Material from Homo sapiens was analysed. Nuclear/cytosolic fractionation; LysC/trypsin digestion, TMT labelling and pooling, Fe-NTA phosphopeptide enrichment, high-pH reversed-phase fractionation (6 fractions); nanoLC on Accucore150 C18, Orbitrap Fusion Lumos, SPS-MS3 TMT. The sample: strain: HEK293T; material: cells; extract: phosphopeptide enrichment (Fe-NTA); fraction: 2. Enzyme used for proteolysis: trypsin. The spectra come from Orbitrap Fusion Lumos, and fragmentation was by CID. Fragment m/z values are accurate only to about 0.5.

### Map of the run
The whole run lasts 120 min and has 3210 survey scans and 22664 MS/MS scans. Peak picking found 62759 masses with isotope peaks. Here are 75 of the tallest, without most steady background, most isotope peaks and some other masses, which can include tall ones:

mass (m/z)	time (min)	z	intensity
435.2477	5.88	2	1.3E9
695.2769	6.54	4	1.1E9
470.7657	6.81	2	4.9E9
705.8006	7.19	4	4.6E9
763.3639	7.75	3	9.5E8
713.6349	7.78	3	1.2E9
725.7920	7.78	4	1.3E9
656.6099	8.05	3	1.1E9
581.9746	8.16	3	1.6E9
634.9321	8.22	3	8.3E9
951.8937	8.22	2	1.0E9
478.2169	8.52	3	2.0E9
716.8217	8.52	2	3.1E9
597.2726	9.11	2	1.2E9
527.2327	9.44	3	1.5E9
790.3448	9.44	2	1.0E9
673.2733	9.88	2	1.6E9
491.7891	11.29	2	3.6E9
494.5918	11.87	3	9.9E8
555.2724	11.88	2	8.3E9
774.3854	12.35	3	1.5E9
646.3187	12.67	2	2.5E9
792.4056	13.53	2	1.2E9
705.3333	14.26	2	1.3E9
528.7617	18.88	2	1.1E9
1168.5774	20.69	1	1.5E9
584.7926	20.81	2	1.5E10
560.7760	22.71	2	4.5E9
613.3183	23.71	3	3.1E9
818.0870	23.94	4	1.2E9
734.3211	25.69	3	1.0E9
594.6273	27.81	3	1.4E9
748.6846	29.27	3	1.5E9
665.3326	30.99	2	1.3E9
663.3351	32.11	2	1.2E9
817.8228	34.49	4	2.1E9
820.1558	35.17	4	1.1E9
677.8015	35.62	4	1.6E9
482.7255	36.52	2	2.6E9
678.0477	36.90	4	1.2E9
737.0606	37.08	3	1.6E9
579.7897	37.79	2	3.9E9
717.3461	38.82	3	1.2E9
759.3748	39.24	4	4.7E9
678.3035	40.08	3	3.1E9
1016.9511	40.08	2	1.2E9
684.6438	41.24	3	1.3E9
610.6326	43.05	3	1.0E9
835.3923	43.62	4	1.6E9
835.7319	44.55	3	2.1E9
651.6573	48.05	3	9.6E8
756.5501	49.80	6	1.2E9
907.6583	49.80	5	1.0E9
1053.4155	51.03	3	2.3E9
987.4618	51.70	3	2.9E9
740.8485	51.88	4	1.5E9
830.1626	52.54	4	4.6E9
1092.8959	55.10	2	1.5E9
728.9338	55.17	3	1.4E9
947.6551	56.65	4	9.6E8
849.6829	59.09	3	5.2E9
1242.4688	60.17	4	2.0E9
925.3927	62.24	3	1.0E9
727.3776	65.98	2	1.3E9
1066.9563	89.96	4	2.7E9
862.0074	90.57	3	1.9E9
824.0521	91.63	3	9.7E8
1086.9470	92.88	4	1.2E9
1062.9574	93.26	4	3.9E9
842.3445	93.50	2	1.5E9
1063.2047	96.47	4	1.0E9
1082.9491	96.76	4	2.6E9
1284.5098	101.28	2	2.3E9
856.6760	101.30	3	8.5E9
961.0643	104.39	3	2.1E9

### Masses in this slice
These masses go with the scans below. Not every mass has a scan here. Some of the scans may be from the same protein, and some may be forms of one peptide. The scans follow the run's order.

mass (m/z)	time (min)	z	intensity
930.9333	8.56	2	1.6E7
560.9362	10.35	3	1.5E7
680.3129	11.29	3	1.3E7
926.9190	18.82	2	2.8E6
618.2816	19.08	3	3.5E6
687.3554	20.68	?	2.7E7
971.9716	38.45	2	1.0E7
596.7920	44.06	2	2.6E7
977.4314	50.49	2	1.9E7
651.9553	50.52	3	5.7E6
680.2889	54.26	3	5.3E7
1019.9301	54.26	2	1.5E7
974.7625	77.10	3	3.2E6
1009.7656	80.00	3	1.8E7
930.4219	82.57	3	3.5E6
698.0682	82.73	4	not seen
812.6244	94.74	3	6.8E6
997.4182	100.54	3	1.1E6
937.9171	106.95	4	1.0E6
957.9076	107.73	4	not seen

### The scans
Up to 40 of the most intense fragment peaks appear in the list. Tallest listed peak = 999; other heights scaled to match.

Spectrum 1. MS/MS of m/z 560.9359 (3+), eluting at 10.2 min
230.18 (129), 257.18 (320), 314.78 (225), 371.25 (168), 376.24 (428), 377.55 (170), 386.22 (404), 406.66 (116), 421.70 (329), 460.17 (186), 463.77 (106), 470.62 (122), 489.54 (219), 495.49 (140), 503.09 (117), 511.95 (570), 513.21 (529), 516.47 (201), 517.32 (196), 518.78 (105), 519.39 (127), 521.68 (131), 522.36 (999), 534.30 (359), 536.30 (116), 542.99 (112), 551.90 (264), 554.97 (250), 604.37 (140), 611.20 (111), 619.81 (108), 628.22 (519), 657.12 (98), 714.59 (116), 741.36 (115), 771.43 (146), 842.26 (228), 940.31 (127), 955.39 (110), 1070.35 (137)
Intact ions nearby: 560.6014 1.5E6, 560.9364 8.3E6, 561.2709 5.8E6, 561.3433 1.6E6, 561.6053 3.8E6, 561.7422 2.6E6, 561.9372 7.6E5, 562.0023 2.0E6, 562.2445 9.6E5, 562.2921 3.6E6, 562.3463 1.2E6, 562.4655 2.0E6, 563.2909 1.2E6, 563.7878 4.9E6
Matched peaks: y(1) +K[TMT6plex] = 376.24, y(2) +H = 513.21, y(2)++ = 257.18, y(3) +D = 628.22, y(3)++ = 314.78, y(4) +I = 741.36, y(4)++ = 371.25, y(5)++ +A = 406.66, y(6)++ +N = 463.77, b(2) +[TMT6plex]-DD = 460.17, b(6) = 940.31, b(6)++ = 470.62, y(9)-H3PO4++ = 619.81, b(4)-H3PO4 = 657.12, b(5)-H3PO4++ = 386.22, b(6)-H3PO4 = 842.26, b(6)-H3PO4++ = 421.70, b(7)-H3PO4 = 955.39, b(8)-H3PO4 = 1070.35, b(9)-H3PO4++ = 604.37, y(8)++ or y(3)-NH3 = 611.20, parent-H2O+++ = 554.97
Likeliest peptide: [TMT6plex]-DDS[Phospho]QNAIDHK[TMT6plex] (99%)

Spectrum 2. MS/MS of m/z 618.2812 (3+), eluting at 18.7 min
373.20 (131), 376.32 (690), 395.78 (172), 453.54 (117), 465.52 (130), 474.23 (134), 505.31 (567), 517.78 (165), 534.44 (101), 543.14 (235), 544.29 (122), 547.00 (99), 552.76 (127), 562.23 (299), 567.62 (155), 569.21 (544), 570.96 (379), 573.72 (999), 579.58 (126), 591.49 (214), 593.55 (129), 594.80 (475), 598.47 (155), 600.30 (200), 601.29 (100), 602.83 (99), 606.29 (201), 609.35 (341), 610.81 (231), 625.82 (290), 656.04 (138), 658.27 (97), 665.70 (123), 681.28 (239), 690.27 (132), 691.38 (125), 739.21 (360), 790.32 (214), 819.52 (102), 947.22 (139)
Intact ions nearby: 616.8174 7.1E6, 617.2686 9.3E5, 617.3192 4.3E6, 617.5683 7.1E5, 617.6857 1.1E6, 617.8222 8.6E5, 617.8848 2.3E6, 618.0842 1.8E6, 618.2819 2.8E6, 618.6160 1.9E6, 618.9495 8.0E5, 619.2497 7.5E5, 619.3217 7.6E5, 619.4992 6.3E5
Matched peaks: y(1) +K[TMT6plex] = 376.32, y(2) +E = 505.31, y(4) +S[Phospho]F = 819.52, y(8)++ = 598.47, b(4) = 658.27, b(7)++ +SSD = 474.23, b(8)++ +S = 517.78, b(11)++ +S[Phospho]FE = 739.21, y(9)-H3PO4++ = 606.29, b(10)-H3PO4++ = 625.82, b(11)-H3PO4++ = 690.27
Likeliest peptide: [TMT6plex]-DAQNSSDSS[Phospho]FEK[TMT6plex] (95%)

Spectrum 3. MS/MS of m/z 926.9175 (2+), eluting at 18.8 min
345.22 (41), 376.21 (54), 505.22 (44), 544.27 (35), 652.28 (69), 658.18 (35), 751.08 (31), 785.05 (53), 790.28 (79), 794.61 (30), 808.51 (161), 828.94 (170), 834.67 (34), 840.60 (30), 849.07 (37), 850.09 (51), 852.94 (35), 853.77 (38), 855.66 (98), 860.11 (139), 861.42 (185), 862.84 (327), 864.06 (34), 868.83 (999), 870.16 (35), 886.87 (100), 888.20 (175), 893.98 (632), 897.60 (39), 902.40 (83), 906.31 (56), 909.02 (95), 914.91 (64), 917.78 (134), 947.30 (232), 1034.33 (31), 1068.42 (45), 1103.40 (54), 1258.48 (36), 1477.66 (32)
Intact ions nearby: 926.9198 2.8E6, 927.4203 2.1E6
Same neutral mass as scan 2, in a different charge state and at about the same time. The peaks in common include scan 2's b(4), y(1) and y(2).
Matched peaks: y(1) +K[TMT6plex] = 376.21, y(2) +E = 505.22, y(3) +F = 652.28, y(5) +SS[Phospho] = 906.31, b(1) +[TMT6plex]-D = 345.22, b(3) +AQ = 544.27, b(4) +N = 658.18, b(7) +SSD = 947.30, b(8) +S = 1034.33, b(11) +S[Phospho]FE = 1477.66, y(5)-H3PO4 = 808.51, y(5)-H2O = 888.20, b(9)-H3PO4 = 1103.40, parent-H2O++ = 917.78
Likeliest peptide: [TMT6plex]-DAQNSSDSS[Phospho]FEK[TMT6plex] (90%); alternatively [TMT6plex]-DAQNSSDS[Phospho]SFEK[TMT6plex] (5%)
Localization is not certain.

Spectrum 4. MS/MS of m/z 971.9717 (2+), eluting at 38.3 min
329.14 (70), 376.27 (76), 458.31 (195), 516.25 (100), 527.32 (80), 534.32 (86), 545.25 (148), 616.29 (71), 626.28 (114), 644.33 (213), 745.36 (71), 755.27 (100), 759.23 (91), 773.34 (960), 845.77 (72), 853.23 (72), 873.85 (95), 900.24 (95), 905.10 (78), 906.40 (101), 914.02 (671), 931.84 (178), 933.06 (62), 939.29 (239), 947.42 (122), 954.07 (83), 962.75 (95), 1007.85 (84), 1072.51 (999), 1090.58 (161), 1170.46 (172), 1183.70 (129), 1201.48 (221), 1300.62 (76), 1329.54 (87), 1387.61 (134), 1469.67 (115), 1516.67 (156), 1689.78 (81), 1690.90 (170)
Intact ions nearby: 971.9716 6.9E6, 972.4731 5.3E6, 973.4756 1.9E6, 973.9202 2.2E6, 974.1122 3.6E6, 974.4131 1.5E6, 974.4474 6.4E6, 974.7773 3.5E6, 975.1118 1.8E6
Matched peaks: y(1) +K[TMT6plex] = 376.27, y(3) +AS = 534.32, y(6) +ENE = 906.40, y(8) +PS[Phospho] = 1170.46, b(1) +[TMT6plex]-V = 329.14, b(2) +E = 458.31, b(3) +S = 545.25, b(4) +V = 644.33, b(5) +E = 773.34, y(3)-H2O = 516.25, y(8)-H3PO4 = 1072.51, y(9)-H3PO4 = 1201.48, y(10)-H3PO4 = 1300.62, y(11)-H3PO4 = 1387.61, y(12)-H3PO4 = 1516.67, b(3)-H2O = 527.32, b(4)-H2O = 626.28, b(5)-H2O = 755.27, b(12)-H3PO4 = 1469.67, a(4) = 616.29, a(5) = 745.36, parent-H2O++ = 962.75
Likeliest peptide: [TMT6plex]-VESVEPS[Phospho]ENEASK[TMT6plex] (50%); alternatively [TMT6plex]-VESVEPSENEAS[Phospho]K[TMT6plex] (50%)
Localization is not certain.

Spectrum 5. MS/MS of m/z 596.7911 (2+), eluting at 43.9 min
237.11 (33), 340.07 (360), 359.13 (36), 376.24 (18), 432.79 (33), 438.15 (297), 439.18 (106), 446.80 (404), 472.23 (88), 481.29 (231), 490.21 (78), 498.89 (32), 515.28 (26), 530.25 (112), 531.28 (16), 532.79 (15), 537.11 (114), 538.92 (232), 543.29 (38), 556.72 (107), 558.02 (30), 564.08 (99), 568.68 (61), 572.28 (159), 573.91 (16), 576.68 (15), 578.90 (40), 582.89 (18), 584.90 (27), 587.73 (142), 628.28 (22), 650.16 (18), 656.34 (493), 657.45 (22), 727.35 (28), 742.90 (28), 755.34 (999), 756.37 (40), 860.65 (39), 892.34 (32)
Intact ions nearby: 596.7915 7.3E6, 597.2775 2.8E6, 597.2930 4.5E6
Matched peaks: y(3) +HS[Phospho]D = 438.15, y(4) +V = 537.11, b(1) +[TMT6plex]-E = 359.13, b(2) +I = 472.23, b(3) +A = 543.29, b(4) +I = 656.34, b(5) +V = 755.34, b(6) +H = 892.34, b(6)++ = 446.80, b(7)++ +S[Phospho] = 530.25, y(3)-H3PO4 = 340.07, b(7)-H3PO4++ = 481.29, a(3) = 515.28, a(4) = 628.28, a(5) = 727.35, parent-H2O++ = 587.73, b(4) iso1 = 657.45, b(5) iso1 = 756.37
Likeliest peptide: [TMT6plex]-EIAIVHS[Phospho]D (99%)

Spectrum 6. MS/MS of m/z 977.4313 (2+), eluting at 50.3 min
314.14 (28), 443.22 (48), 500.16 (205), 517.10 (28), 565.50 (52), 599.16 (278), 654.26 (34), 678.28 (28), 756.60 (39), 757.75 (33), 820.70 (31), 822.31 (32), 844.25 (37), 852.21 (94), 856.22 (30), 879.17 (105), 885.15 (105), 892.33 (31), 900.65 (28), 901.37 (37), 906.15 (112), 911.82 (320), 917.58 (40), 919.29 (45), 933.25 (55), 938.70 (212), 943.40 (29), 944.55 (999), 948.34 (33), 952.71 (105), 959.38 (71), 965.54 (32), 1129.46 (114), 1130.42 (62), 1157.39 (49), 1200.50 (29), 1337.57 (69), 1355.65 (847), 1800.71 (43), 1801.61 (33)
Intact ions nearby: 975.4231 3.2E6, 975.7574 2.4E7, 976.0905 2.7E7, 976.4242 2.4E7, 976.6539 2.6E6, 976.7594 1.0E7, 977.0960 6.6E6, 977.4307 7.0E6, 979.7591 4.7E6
Matched peaks: y(6) = 654.26, y(8) +PA = 822.31, y(9) +G = 879.17, y(11) +T[Phospho]P = 1157.39, y(13) +PT = 1355.65, y(15)++ +GV = 756.60, y(16)++ +E = 820.70, y(17)++ +A = 856.22, b(3) +[Acetyl]-AEA = 314.14, b(4) +E = 443.22, b(5) +G = 500.16, b(6) +V = 599.16, y(10)-NH3 = 959.38, y(13)-H2O = 1337.57, y(18)-H2O++ = 911.82
Likeliest peptide: [Acetyl]-AEAEGVPTT[Phospho]PGPASGSTFR (85%); alternatively [Acetyl]-AEAEGVPT[Phospho]TPGPASGSTFR (5%)
Localization is not certain.

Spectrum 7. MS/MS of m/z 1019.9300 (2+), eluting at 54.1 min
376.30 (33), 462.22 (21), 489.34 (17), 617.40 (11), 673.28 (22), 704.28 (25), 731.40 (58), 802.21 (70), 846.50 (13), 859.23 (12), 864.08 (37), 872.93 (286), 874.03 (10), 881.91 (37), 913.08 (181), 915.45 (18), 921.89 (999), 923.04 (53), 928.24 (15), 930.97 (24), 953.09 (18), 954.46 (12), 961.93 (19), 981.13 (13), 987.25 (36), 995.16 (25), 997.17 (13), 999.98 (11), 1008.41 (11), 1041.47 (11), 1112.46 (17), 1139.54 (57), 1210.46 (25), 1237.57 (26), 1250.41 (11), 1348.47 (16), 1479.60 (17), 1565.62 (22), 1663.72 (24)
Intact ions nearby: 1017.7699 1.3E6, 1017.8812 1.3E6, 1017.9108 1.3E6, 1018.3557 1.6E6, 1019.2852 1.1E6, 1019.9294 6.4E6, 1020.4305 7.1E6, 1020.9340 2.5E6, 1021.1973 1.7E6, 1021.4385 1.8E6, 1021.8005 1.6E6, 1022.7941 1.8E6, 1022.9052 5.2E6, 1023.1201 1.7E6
Matched peaks: y(1) +K[TMT6plex] = 376.30, y(2) +L = 489.34, y(3) +Q = 617.40, y(4) +N = 731.40, y(5) +D = 846.50, y(8) +GS[Phospho]S[Phospho] = 1237.57, b(3) +[TMT6plex]-S[Phospho]YL = 673.28, b(4) +E = 802.21, b(11) = 1663.72, y(6)-H3PO4 = 915.45, y(8)-H3PO4 = 1139.54, y(9)-H2O = 1348.47, b(2)-H3PO4 = 462.22, b(4)-H3PO4 = 704.28, b(8)-H3PO4 = 1210.46, b(11)-H3PO4 = 1565.62
Likeliest peptide: [TMT6plex]-S[Phospho]YLEGS[Phospho]S[Phospho]DNQLK[TMT6plex] (95%)

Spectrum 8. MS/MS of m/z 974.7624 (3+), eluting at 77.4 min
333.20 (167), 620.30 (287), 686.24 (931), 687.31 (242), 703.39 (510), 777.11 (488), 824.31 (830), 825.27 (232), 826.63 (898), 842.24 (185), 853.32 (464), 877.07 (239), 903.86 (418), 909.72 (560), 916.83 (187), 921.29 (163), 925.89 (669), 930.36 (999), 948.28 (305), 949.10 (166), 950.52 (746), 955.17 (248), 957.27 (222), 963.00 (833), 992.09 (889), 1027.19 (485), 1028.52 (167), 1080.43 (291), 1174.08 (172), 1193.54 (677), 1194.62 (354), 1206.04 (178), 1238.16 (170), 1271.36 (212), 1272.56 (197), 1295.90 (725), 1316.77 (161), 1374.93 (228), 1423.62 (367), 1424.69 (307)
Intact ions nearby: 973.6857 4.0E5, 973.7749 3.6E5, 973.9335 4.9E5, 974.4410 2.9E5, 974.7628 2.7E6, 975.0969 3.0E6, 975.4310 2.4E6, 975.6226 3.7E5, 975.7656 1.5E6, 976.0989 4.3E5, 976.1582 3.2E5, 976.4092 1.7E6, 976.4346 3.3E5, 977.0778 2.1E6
Matched peaks: y(3) +GTR = 333.20, y(6) +PQQ = 686.24, y(7) +S[Phospho] = 853.32, y(11) = 1271.36, b(4) = 620.30, b(8) = 1080.43, b(9) +I = 1193.54, b(11) +TE = 1423.62, b(12)++ +E = 777.11, b(13)++ +V = 826.63, b(15)++ +DE = 948.28, b(16)++ +S = 992.09, b(21)++ = 1295.90, b(23)++ +GT = 1374.93, y(8)-H3PO4 = 842.24, y(6) iso1 = 687.31, b(9) iso1 = 1194.62, b(11) iso1 = 1424.69
Likeliest peptide: [TMT6plex]-ESSSPESFITEEVDESSS[Phospho]PQQGTR (85%)

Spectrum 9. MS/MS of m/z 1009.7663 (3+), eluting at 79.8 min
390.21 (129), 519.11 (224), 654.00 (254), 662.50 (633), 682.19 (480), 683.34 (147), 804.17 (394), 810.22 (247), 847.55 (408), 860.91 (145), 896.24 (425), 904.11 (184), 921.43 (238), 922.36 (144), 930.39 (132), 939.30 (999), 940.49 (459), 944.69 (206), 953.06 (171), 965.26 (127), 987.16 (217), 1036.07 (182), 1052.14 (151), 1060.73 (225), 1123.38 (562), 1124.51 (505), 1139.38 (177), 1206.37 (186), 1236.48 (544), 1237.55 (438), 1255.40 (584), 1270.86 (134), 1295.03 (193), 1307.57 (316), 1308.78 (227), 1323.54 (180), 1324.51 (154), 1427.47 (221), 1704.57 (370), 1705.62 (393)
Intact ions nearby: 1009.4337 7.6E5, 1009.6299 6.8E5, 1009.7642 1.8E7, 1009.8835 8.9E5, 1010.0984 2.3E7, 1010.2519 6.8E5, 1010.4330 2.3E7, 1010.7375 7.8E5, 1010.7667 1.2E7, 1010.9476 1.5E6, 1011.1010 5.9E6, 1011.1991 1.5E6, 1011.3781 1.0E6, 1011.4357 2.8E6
Matched peaks: y(3) +NTR = 390.21, y(4) +E = 519.11, y(5) +Y = 682.19, y(6) +Q = 810.22, y(7) +E = 939.30, y(9) +SI = 1139.38, y(11) +PS = 1323.54, y(11)++ = 662.50, y(14)++ +S[Phospho]DD = 860.91, y(15)++ +A = 896.24, y(16)++ +L = 953.06, b(7) = 1123.38, b(8) +L = 1236.48, b(9) +A = 1307.57, b(12) +S[Phospho]DD = 1704.57, b(14)++ +PS = 944.69, b(19)++ = 1255.40, b(22)++ +ENT = 1427.47, y(15)-H3PO4++ = 847.55, y(16)-H3PO4++ = 904.11, b(12)-H3PO4++ = 804.17, b(16)-H2O++ = 1036.07, b(17)-H3PO4++ = 1060.73, b(19)-H3PO4++ = 1206.37, b(20)-H3PO4++ = 1270.86, y(5) iso1 = 683.34, y(7) iso1 = 940.49, b(8) iso1 = 1237.55, y(11) iso1 = 1324.51, b(12) iso1 = 1705.62
Likeliest peptide: [TMT6plex]-EYEEDDILAS[Phospho]DDPSSIEQYENTR (99%)

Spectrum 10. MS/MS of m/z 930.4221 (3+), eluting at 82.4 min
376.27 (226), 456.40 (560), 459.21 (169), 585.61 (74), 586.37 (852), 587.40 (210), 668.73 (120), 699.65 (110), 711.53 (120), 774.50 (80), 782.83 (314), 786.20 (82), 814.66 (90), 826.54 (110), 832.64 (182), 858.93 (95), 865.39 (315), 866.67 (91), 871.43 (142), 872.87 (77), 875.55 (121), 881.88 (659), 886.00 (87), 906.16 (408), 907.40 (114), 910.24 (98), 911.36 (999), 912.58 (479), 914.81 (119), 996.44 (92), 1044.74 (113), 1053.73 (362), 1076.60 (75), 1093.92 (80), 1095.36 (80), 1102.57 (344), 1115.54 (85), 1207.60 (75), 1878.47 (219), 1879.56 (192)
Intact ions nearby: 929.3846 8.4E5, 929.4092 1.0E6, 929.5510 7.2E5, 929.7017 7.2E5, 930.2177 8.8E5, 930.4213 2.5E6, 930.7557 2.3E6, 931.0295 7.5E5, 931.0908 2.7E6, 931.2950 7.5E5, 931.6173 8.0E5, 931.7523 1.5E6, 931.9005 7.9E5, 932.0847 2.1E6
Matched peaks: y(1) +K[TMT6plex] = 376.27, y(3) +PL = 586.37, y(4) +L = 699.65, y(5) +D = 814.66, y(6) +P = 911.36, y(6)++ = 456.40, b(3) +[TMT6plex]-ASA = 459.21, b(8) = 1095.36, b(12)++ = 774.50, b(14)++ +DS = 875.55, b(15) +E = 1878.47, b(18)++ +PDL = 1102.57, b(20)++ +PL = 1207.60, b(11)-H3PO4++ = 668.73, b(13)-H3PO4++ = 782.83, b(14)-H3PO4++ = 826.54, b(14)-H2O++ or b(14)-NH3++ = 866.67, y(16)-H2O++ or y(16)-NH3++ = 1044.74, y(16)++ or b(18)-H3PO4++ = 1053.73, b(18)-H2O++ or b(18)-NH3++ = 1093.92, y(3) iso1 = 587.40, b(15) iso1 = 1879.56
Likeliest peptide: [TMT6plex]-ASAPQS[Phospho]DEGS[Phospho]DIDSEPDLPLK[TMT6plex] (65%); alternatively [TMT6plex]-AS[Phospho]APQSDEGS[Phospho]DIDSEPDLPLK[TMT6plex] (15%)
Localization is not certain.

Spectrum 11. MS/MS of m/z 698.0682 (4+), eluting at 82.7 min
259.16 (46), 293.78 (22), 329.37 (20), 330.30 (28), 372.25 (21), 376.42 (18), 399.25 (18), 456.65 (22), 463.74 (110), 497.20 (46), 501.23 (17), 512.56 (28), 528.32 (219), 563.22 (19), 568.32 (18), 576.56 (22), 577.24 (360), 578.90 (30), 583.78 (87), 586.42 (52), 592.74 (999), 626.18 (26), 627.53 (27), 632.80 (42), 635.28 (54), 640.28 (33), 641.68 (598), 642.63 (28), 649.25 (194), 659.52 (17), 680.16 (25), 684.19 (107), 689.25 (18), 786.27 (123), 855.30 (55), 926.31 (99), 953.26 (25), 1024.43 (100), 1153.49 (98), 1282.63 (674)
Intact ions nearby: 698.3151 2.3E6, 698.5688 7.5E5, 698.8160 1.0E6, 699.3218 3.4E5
Matched peaks: y(3) +PLK[TMT6plex] = 586.42, y(3)++ = 293.78, b(5) = 684.19, a(4) = 528.32
Likeliest peptide: [TMT6plex]-ASAPQS[Phospho]DEGSDIDS[Phospho]EPDLPLK[TMT6plex] (25%); alternatively [TMT6plex]-ASAPQS[Phospho]DEGS[Phospho]DIDSEPDLPLK[TMT6plex] (15%); alternatively [TMT6plex]-ASAPQSDEGS[Phospho]DIDS[Phospho]EPDLPLK[TMT6plex] (10%); alternatively [TMT6plex]-AS[Phospho]APQSDEGSDIDS[Phospho]EPDLPLK[TMT6plex] (5%)
Localization is not certain.

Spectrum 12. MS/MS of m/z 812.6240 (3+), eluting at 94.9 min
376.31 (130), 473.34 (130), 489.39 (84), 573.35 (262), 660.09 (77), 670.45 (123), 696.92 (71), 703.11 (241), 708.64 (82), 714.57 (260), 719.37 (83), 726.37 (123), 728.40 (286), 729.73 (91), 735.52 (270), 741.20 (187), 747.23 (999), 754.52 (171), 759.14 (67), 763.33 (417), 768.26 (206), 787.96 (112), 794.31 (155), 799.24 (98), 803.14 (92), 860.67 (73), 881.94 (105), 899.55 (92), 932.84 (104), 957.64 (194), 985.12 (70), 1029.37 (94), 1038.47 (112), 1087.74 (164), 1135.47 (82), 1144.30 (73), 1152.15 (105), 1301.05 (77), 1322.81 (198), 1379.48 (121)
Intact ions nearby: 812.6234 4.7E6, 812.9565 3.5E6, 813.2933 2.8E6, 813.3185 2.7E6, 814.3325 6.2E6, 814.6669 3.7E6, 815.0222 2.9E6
Matched peaks: y(8) = 985.12, b(3) +[TMT6plex]-FPV = 573.35, b(4) +P = 670.45, b(9) = 1322.81, b(10)++ +E = 726.37, b(16)++ = 1087.74, b(17)++ +E = 1152.15, y(10)-H3PO4 = 1144.30, b(12)-H3PO4++ = 763.33, b(16)-H3PO4++ = 1038.47
Likeliest peptide: [TMT6plex]-FPVPELS[Phospho]DQEGDS[Phospho]S[Phospho]SEED (40%); alternatively [TMT6plex]-FPVPELS[Phospho]DQEGDS[Phospho]SS[Phospho]EED (40%); alternatively [TMT6plex]-FPVPELS[Phospho]DQEGDSS[Phospho]S[Phospho]EED (5%)
Localization is not certain.

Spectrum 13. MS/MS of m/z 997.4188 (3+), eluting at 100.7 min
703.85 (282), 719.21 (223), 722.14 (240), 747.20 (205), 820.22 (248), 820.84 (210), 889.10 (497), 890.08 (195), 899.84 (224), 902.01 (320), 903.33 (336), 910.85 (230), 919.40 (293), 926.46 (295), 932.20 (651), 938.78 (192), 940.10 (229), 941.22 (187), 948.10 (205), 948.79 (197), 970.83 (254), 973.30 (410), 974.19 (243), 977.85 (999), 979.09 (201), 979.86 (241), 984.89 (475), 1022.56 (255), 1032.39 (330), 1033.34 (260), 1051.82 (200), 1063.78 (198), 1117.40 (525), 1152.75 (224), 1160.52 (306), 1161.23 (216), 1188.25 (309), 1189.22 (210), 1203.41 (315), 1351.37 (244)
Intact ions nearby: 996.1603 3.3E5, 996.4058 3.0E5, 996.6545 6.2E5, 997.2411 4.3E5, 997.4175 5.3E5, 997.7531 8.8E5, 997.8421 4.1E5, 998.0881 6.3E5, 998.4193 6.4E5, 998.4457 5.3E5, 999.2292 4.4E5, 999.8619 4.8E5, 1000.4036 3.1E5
Matched peaks: y(7) = 889.10, y(10) +DAL = 1188.25, y(11) +Y = 1351.37, y(16)++ = 979.86, b(5) = 719.21, b(7) +SI = 919.40, b(8) +L = 1032.39, b(12)++ = 747.20, b(13)++ +F = 820.22, b(14)++ +Y = 902.01, b(17)++ +DAL = 1051.82, b(19)++ +SD = 1152.75, y(7) iso1 = 890.08, b(8) iso1 = 1033.34, y(10) iso1 = 1189.22
Likeliest peptide: [TMT6plex]-GS[Phospho]PPASILSEDEFYDALSDSES[Phospho]ER (30%); alternatively [TMT6plex]-GS[Phospho]PPASILSEDEFYDALSDS[Phospho]ESER (25%); alternatively [TMT6plex]-GS[Phospho]PPASILSEDEFYDALS[Phospho]DSESER (20%)
Localization is not certain.

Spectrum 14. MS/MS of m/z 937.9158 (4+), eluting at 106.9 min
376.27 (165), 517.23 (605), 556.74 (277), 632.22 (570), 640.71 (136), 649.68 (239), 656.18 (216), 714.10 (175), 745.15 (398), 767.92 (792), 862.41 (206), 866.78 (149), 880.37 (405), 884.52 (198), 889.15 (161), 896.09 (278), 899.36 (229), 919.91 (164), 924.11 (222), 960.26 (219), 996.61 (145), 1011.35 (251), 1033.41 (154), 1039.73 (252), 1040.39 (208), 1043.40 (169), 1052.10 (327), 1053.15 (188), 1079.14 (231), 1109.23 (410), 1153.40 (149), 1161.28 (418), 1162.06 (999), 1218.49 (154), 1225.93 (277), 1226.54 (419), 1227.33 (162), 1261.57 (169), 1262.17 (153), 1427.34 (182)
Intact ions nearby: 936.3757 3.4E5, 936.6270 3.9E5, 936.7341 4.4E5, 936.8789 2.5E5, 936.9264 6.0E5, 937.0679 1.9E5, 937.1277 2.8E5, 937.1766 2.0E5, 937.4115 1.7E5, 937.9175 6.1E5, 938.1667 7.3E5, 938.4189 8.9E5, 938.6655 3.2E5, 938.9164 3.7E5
Matched peaks: y(5) = 517.23, y(6) +D = 632.22, y(7) +L = 745.15, y(9) +SQ = 960.26, y(16)++ = 880.37, y(21)++ = 1161.28, y(22)++ +E = 1226.54, y(23)++ +A = 1261.57, b(6) = 896.09, b(7) +D = 1011.35, b(8)++ +T = 556.74, b(10)++ +DA = 649.68, b(17)++ = 1052.10, b(18)++ +L = 1109.23, b(17)-H2O++ = 1043.40, b(11) or y(26)++ = 1427.34
Likeliest peptide: [TMT6plex]-S[Phospho]PSSDLDTDAEGDDFELLDQSELSQLDPASSR (45%); alternatively [TMT6plex]-SPSS[Phospho]DLDTDAEGDDFELLDQSELSQLDPASSR (20%); alternatively [TMT6plex]-SPS[Phospho]SDLDTDAEGDDFELLDQSELSQLDPASSR (20%)
Localization is not certain.

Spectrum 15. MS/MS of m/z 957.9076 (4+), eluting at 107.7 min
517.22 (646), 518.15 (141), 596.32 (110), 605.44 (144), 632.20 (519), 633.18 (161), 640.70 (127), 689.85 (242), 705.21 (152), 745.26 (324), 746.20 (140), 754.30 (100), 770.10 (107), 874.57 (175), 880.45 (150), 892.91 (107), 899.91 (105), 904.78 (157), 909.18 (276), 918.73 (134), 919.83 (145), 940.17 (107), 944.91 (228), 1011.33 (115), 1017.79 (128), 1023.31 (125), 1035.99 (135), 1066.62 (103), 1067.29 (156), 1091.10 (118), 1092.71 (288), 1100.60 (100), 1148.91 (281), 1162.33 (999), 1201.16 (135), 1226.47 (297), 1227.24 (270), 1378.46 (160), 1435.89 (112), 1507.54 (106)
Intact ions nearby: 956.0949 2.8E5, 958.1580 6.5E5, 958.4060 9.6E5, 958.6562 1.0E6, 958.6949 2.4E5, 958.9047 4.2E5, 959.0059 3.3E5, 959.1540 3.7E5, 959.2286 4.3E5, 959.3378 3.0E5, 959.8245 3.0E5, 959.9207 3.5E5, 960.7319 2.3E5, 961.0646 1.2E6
Matched peaks: y(5) = 517.22, y(6) +D = 632.20, y(7) +L = 745.26, y(17)++ = 944.91, y(18)++ +F = 1017.79, y(22)++ = 1226.47, b(10)++ = 689.85, b(11) +E = 1507.54, b(16)++ = 1035.99, b(17)++ +L = 1092.71, b(18)++ +L = 1148.91, b(10) or b(22)++ = 1378.46, y(5) iso1 = 518.15, y(6) iso1 = 633.18, y(7) iso1 = 746.20
Likeliest peptide: [TMT6plex]-S[Phospho]PSS[Phospho]DLDTDAEGDDFELLDQSELSQLDPASSR (25%); alternatively [TMT6plex]-S[Phospho]PS[Phospho]SDLDTDAEGDDFELLDQSELSQLDPASSR (20%); alternatively [TMT6plex]-S[Phospho]PSSDLDT[Phospho]DAEGDDFELLDQSELSQLDPASSR (20%); alternatively [TMT6plex]-SPS[Phospho]S[Phospho]DLDTDAEGDDFELLDQSELSQLDPASSR (10%)
Localization is not certain.

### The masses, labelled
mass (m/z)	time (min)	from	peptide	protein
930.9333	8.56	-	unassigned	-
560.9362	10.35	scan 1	[TMT6plex]-DDS[Phospho]QNAIDHK[TMT6plex]	ATAD2
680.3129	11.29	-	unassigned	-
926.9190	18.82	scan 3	[TMT6plex]-DAQNSSDSS[Phospho]FEK[TMT6plex] (site uncertain)	ATAD2
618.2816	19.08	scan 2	[TMT6plex]-DAQNSSDSS[Phospho]FEK[TMT6plex]	ATAD2
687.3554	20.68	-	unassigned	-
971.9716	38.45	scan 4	[TMT6plex]-VESVEPS[Phospho]ENEASK[TMT6plex] (site uncertain)	PNN
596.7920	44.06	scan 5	[TMT6plex]-EIAIVHS[Phospho]D	PNN
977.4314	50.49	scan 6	[Acetyl]-AEAEGVPTT[Phospho]PGPASGSTFR (site uncertain)	RETREG3
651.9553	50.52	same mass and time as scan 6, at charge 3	[Acetyl]-AEAEGVPTT[Phospho]PGPASGSTFR (site uncertain)	RETREG3
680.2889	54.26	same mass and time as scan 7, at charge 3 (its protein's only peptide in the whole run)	[TMT6plex]-S[Phospho]YLEGS[Phospho]S[Phospho]DNQLK[TMT6plex]	DDX20 (rests on one peptide)
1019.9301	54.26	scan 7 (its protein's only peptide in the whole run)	[TMT6plex]-S[Phospho]YLEGS[Phospho]S[Phospho]DNQLK[TMT6plex]	DDX20 (rests on one peptide)
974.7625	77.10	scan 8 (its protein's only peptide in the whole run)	[TMT6plex]-ESSSPESFITEEVDESSS[Phospho]PQQGTR	MGRN1 (rests on one peptide)
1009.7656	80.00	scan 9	[TMT6plex]-EYEEDDILAS[Phospho]DDPSSIEQYENTR	TGS1
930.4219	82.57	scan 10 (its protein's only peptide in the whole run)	[TMT6plex]-ASAPQS[Phospho]DEGS[Phospho]DIDSEPDLPLK[TMT6plex] (site uncertain)	PAX3 (rests on one peptide)
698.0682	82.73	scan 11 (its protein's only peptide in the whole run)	[TMT6plex]-ASAPQS[Phospho]DEGSDIDS[Phospho]EPDLPLK[TMT6plex] (only a guess)	PAX3, if the peptide is right (rests on one peptide)
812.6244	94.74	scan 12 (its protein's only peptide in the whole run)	[TMT6plex]-FPVPELS[Phospho]DQEGDS[Phospho]S[Phospho]SEED (site uncertain)	PELO (rests on one peptide)
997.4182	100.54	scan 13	[TMT6plex]-GS[Phospho]PPASILSEDEFYDALSDSES[Phospho]ER (only a guess)	OSBPL1A, if the peptide is right
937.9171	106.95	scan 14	[TMT6plex]-S[Phospho]PSSDLDTDAEGDDFELLDQSELSQLDPASSR (site uncertain)	RETREG3
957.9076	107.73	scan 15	[TMT6plex]-S[Phospho]PSS[Phospho]DLDTDAEGDDFELLDQSELSQLDPASSR (only a guess)	RETREG3, if the peptide is right

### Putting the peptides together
- Scans 1, 2 and 3: 2 peptides of ATPase family AAA domain-containing protein 2 (ATAD2, Q6PL18). These scans cover residues 80-91 and 1188-1197 of its 1390 residues.
- Scans 4 and 5: 2 peptides of Pinin (PNN, Q9H307). These scans cover residues 341-348 and 411-423 of its 717 residues.
- Scans 6 and 14: 2 peptides of Reticulophagy regulator 3 (RETREG3, Q86VR2). These scans cover residues 2-20 and 433-464 of its 466 residues. Scan 15 may belong here too.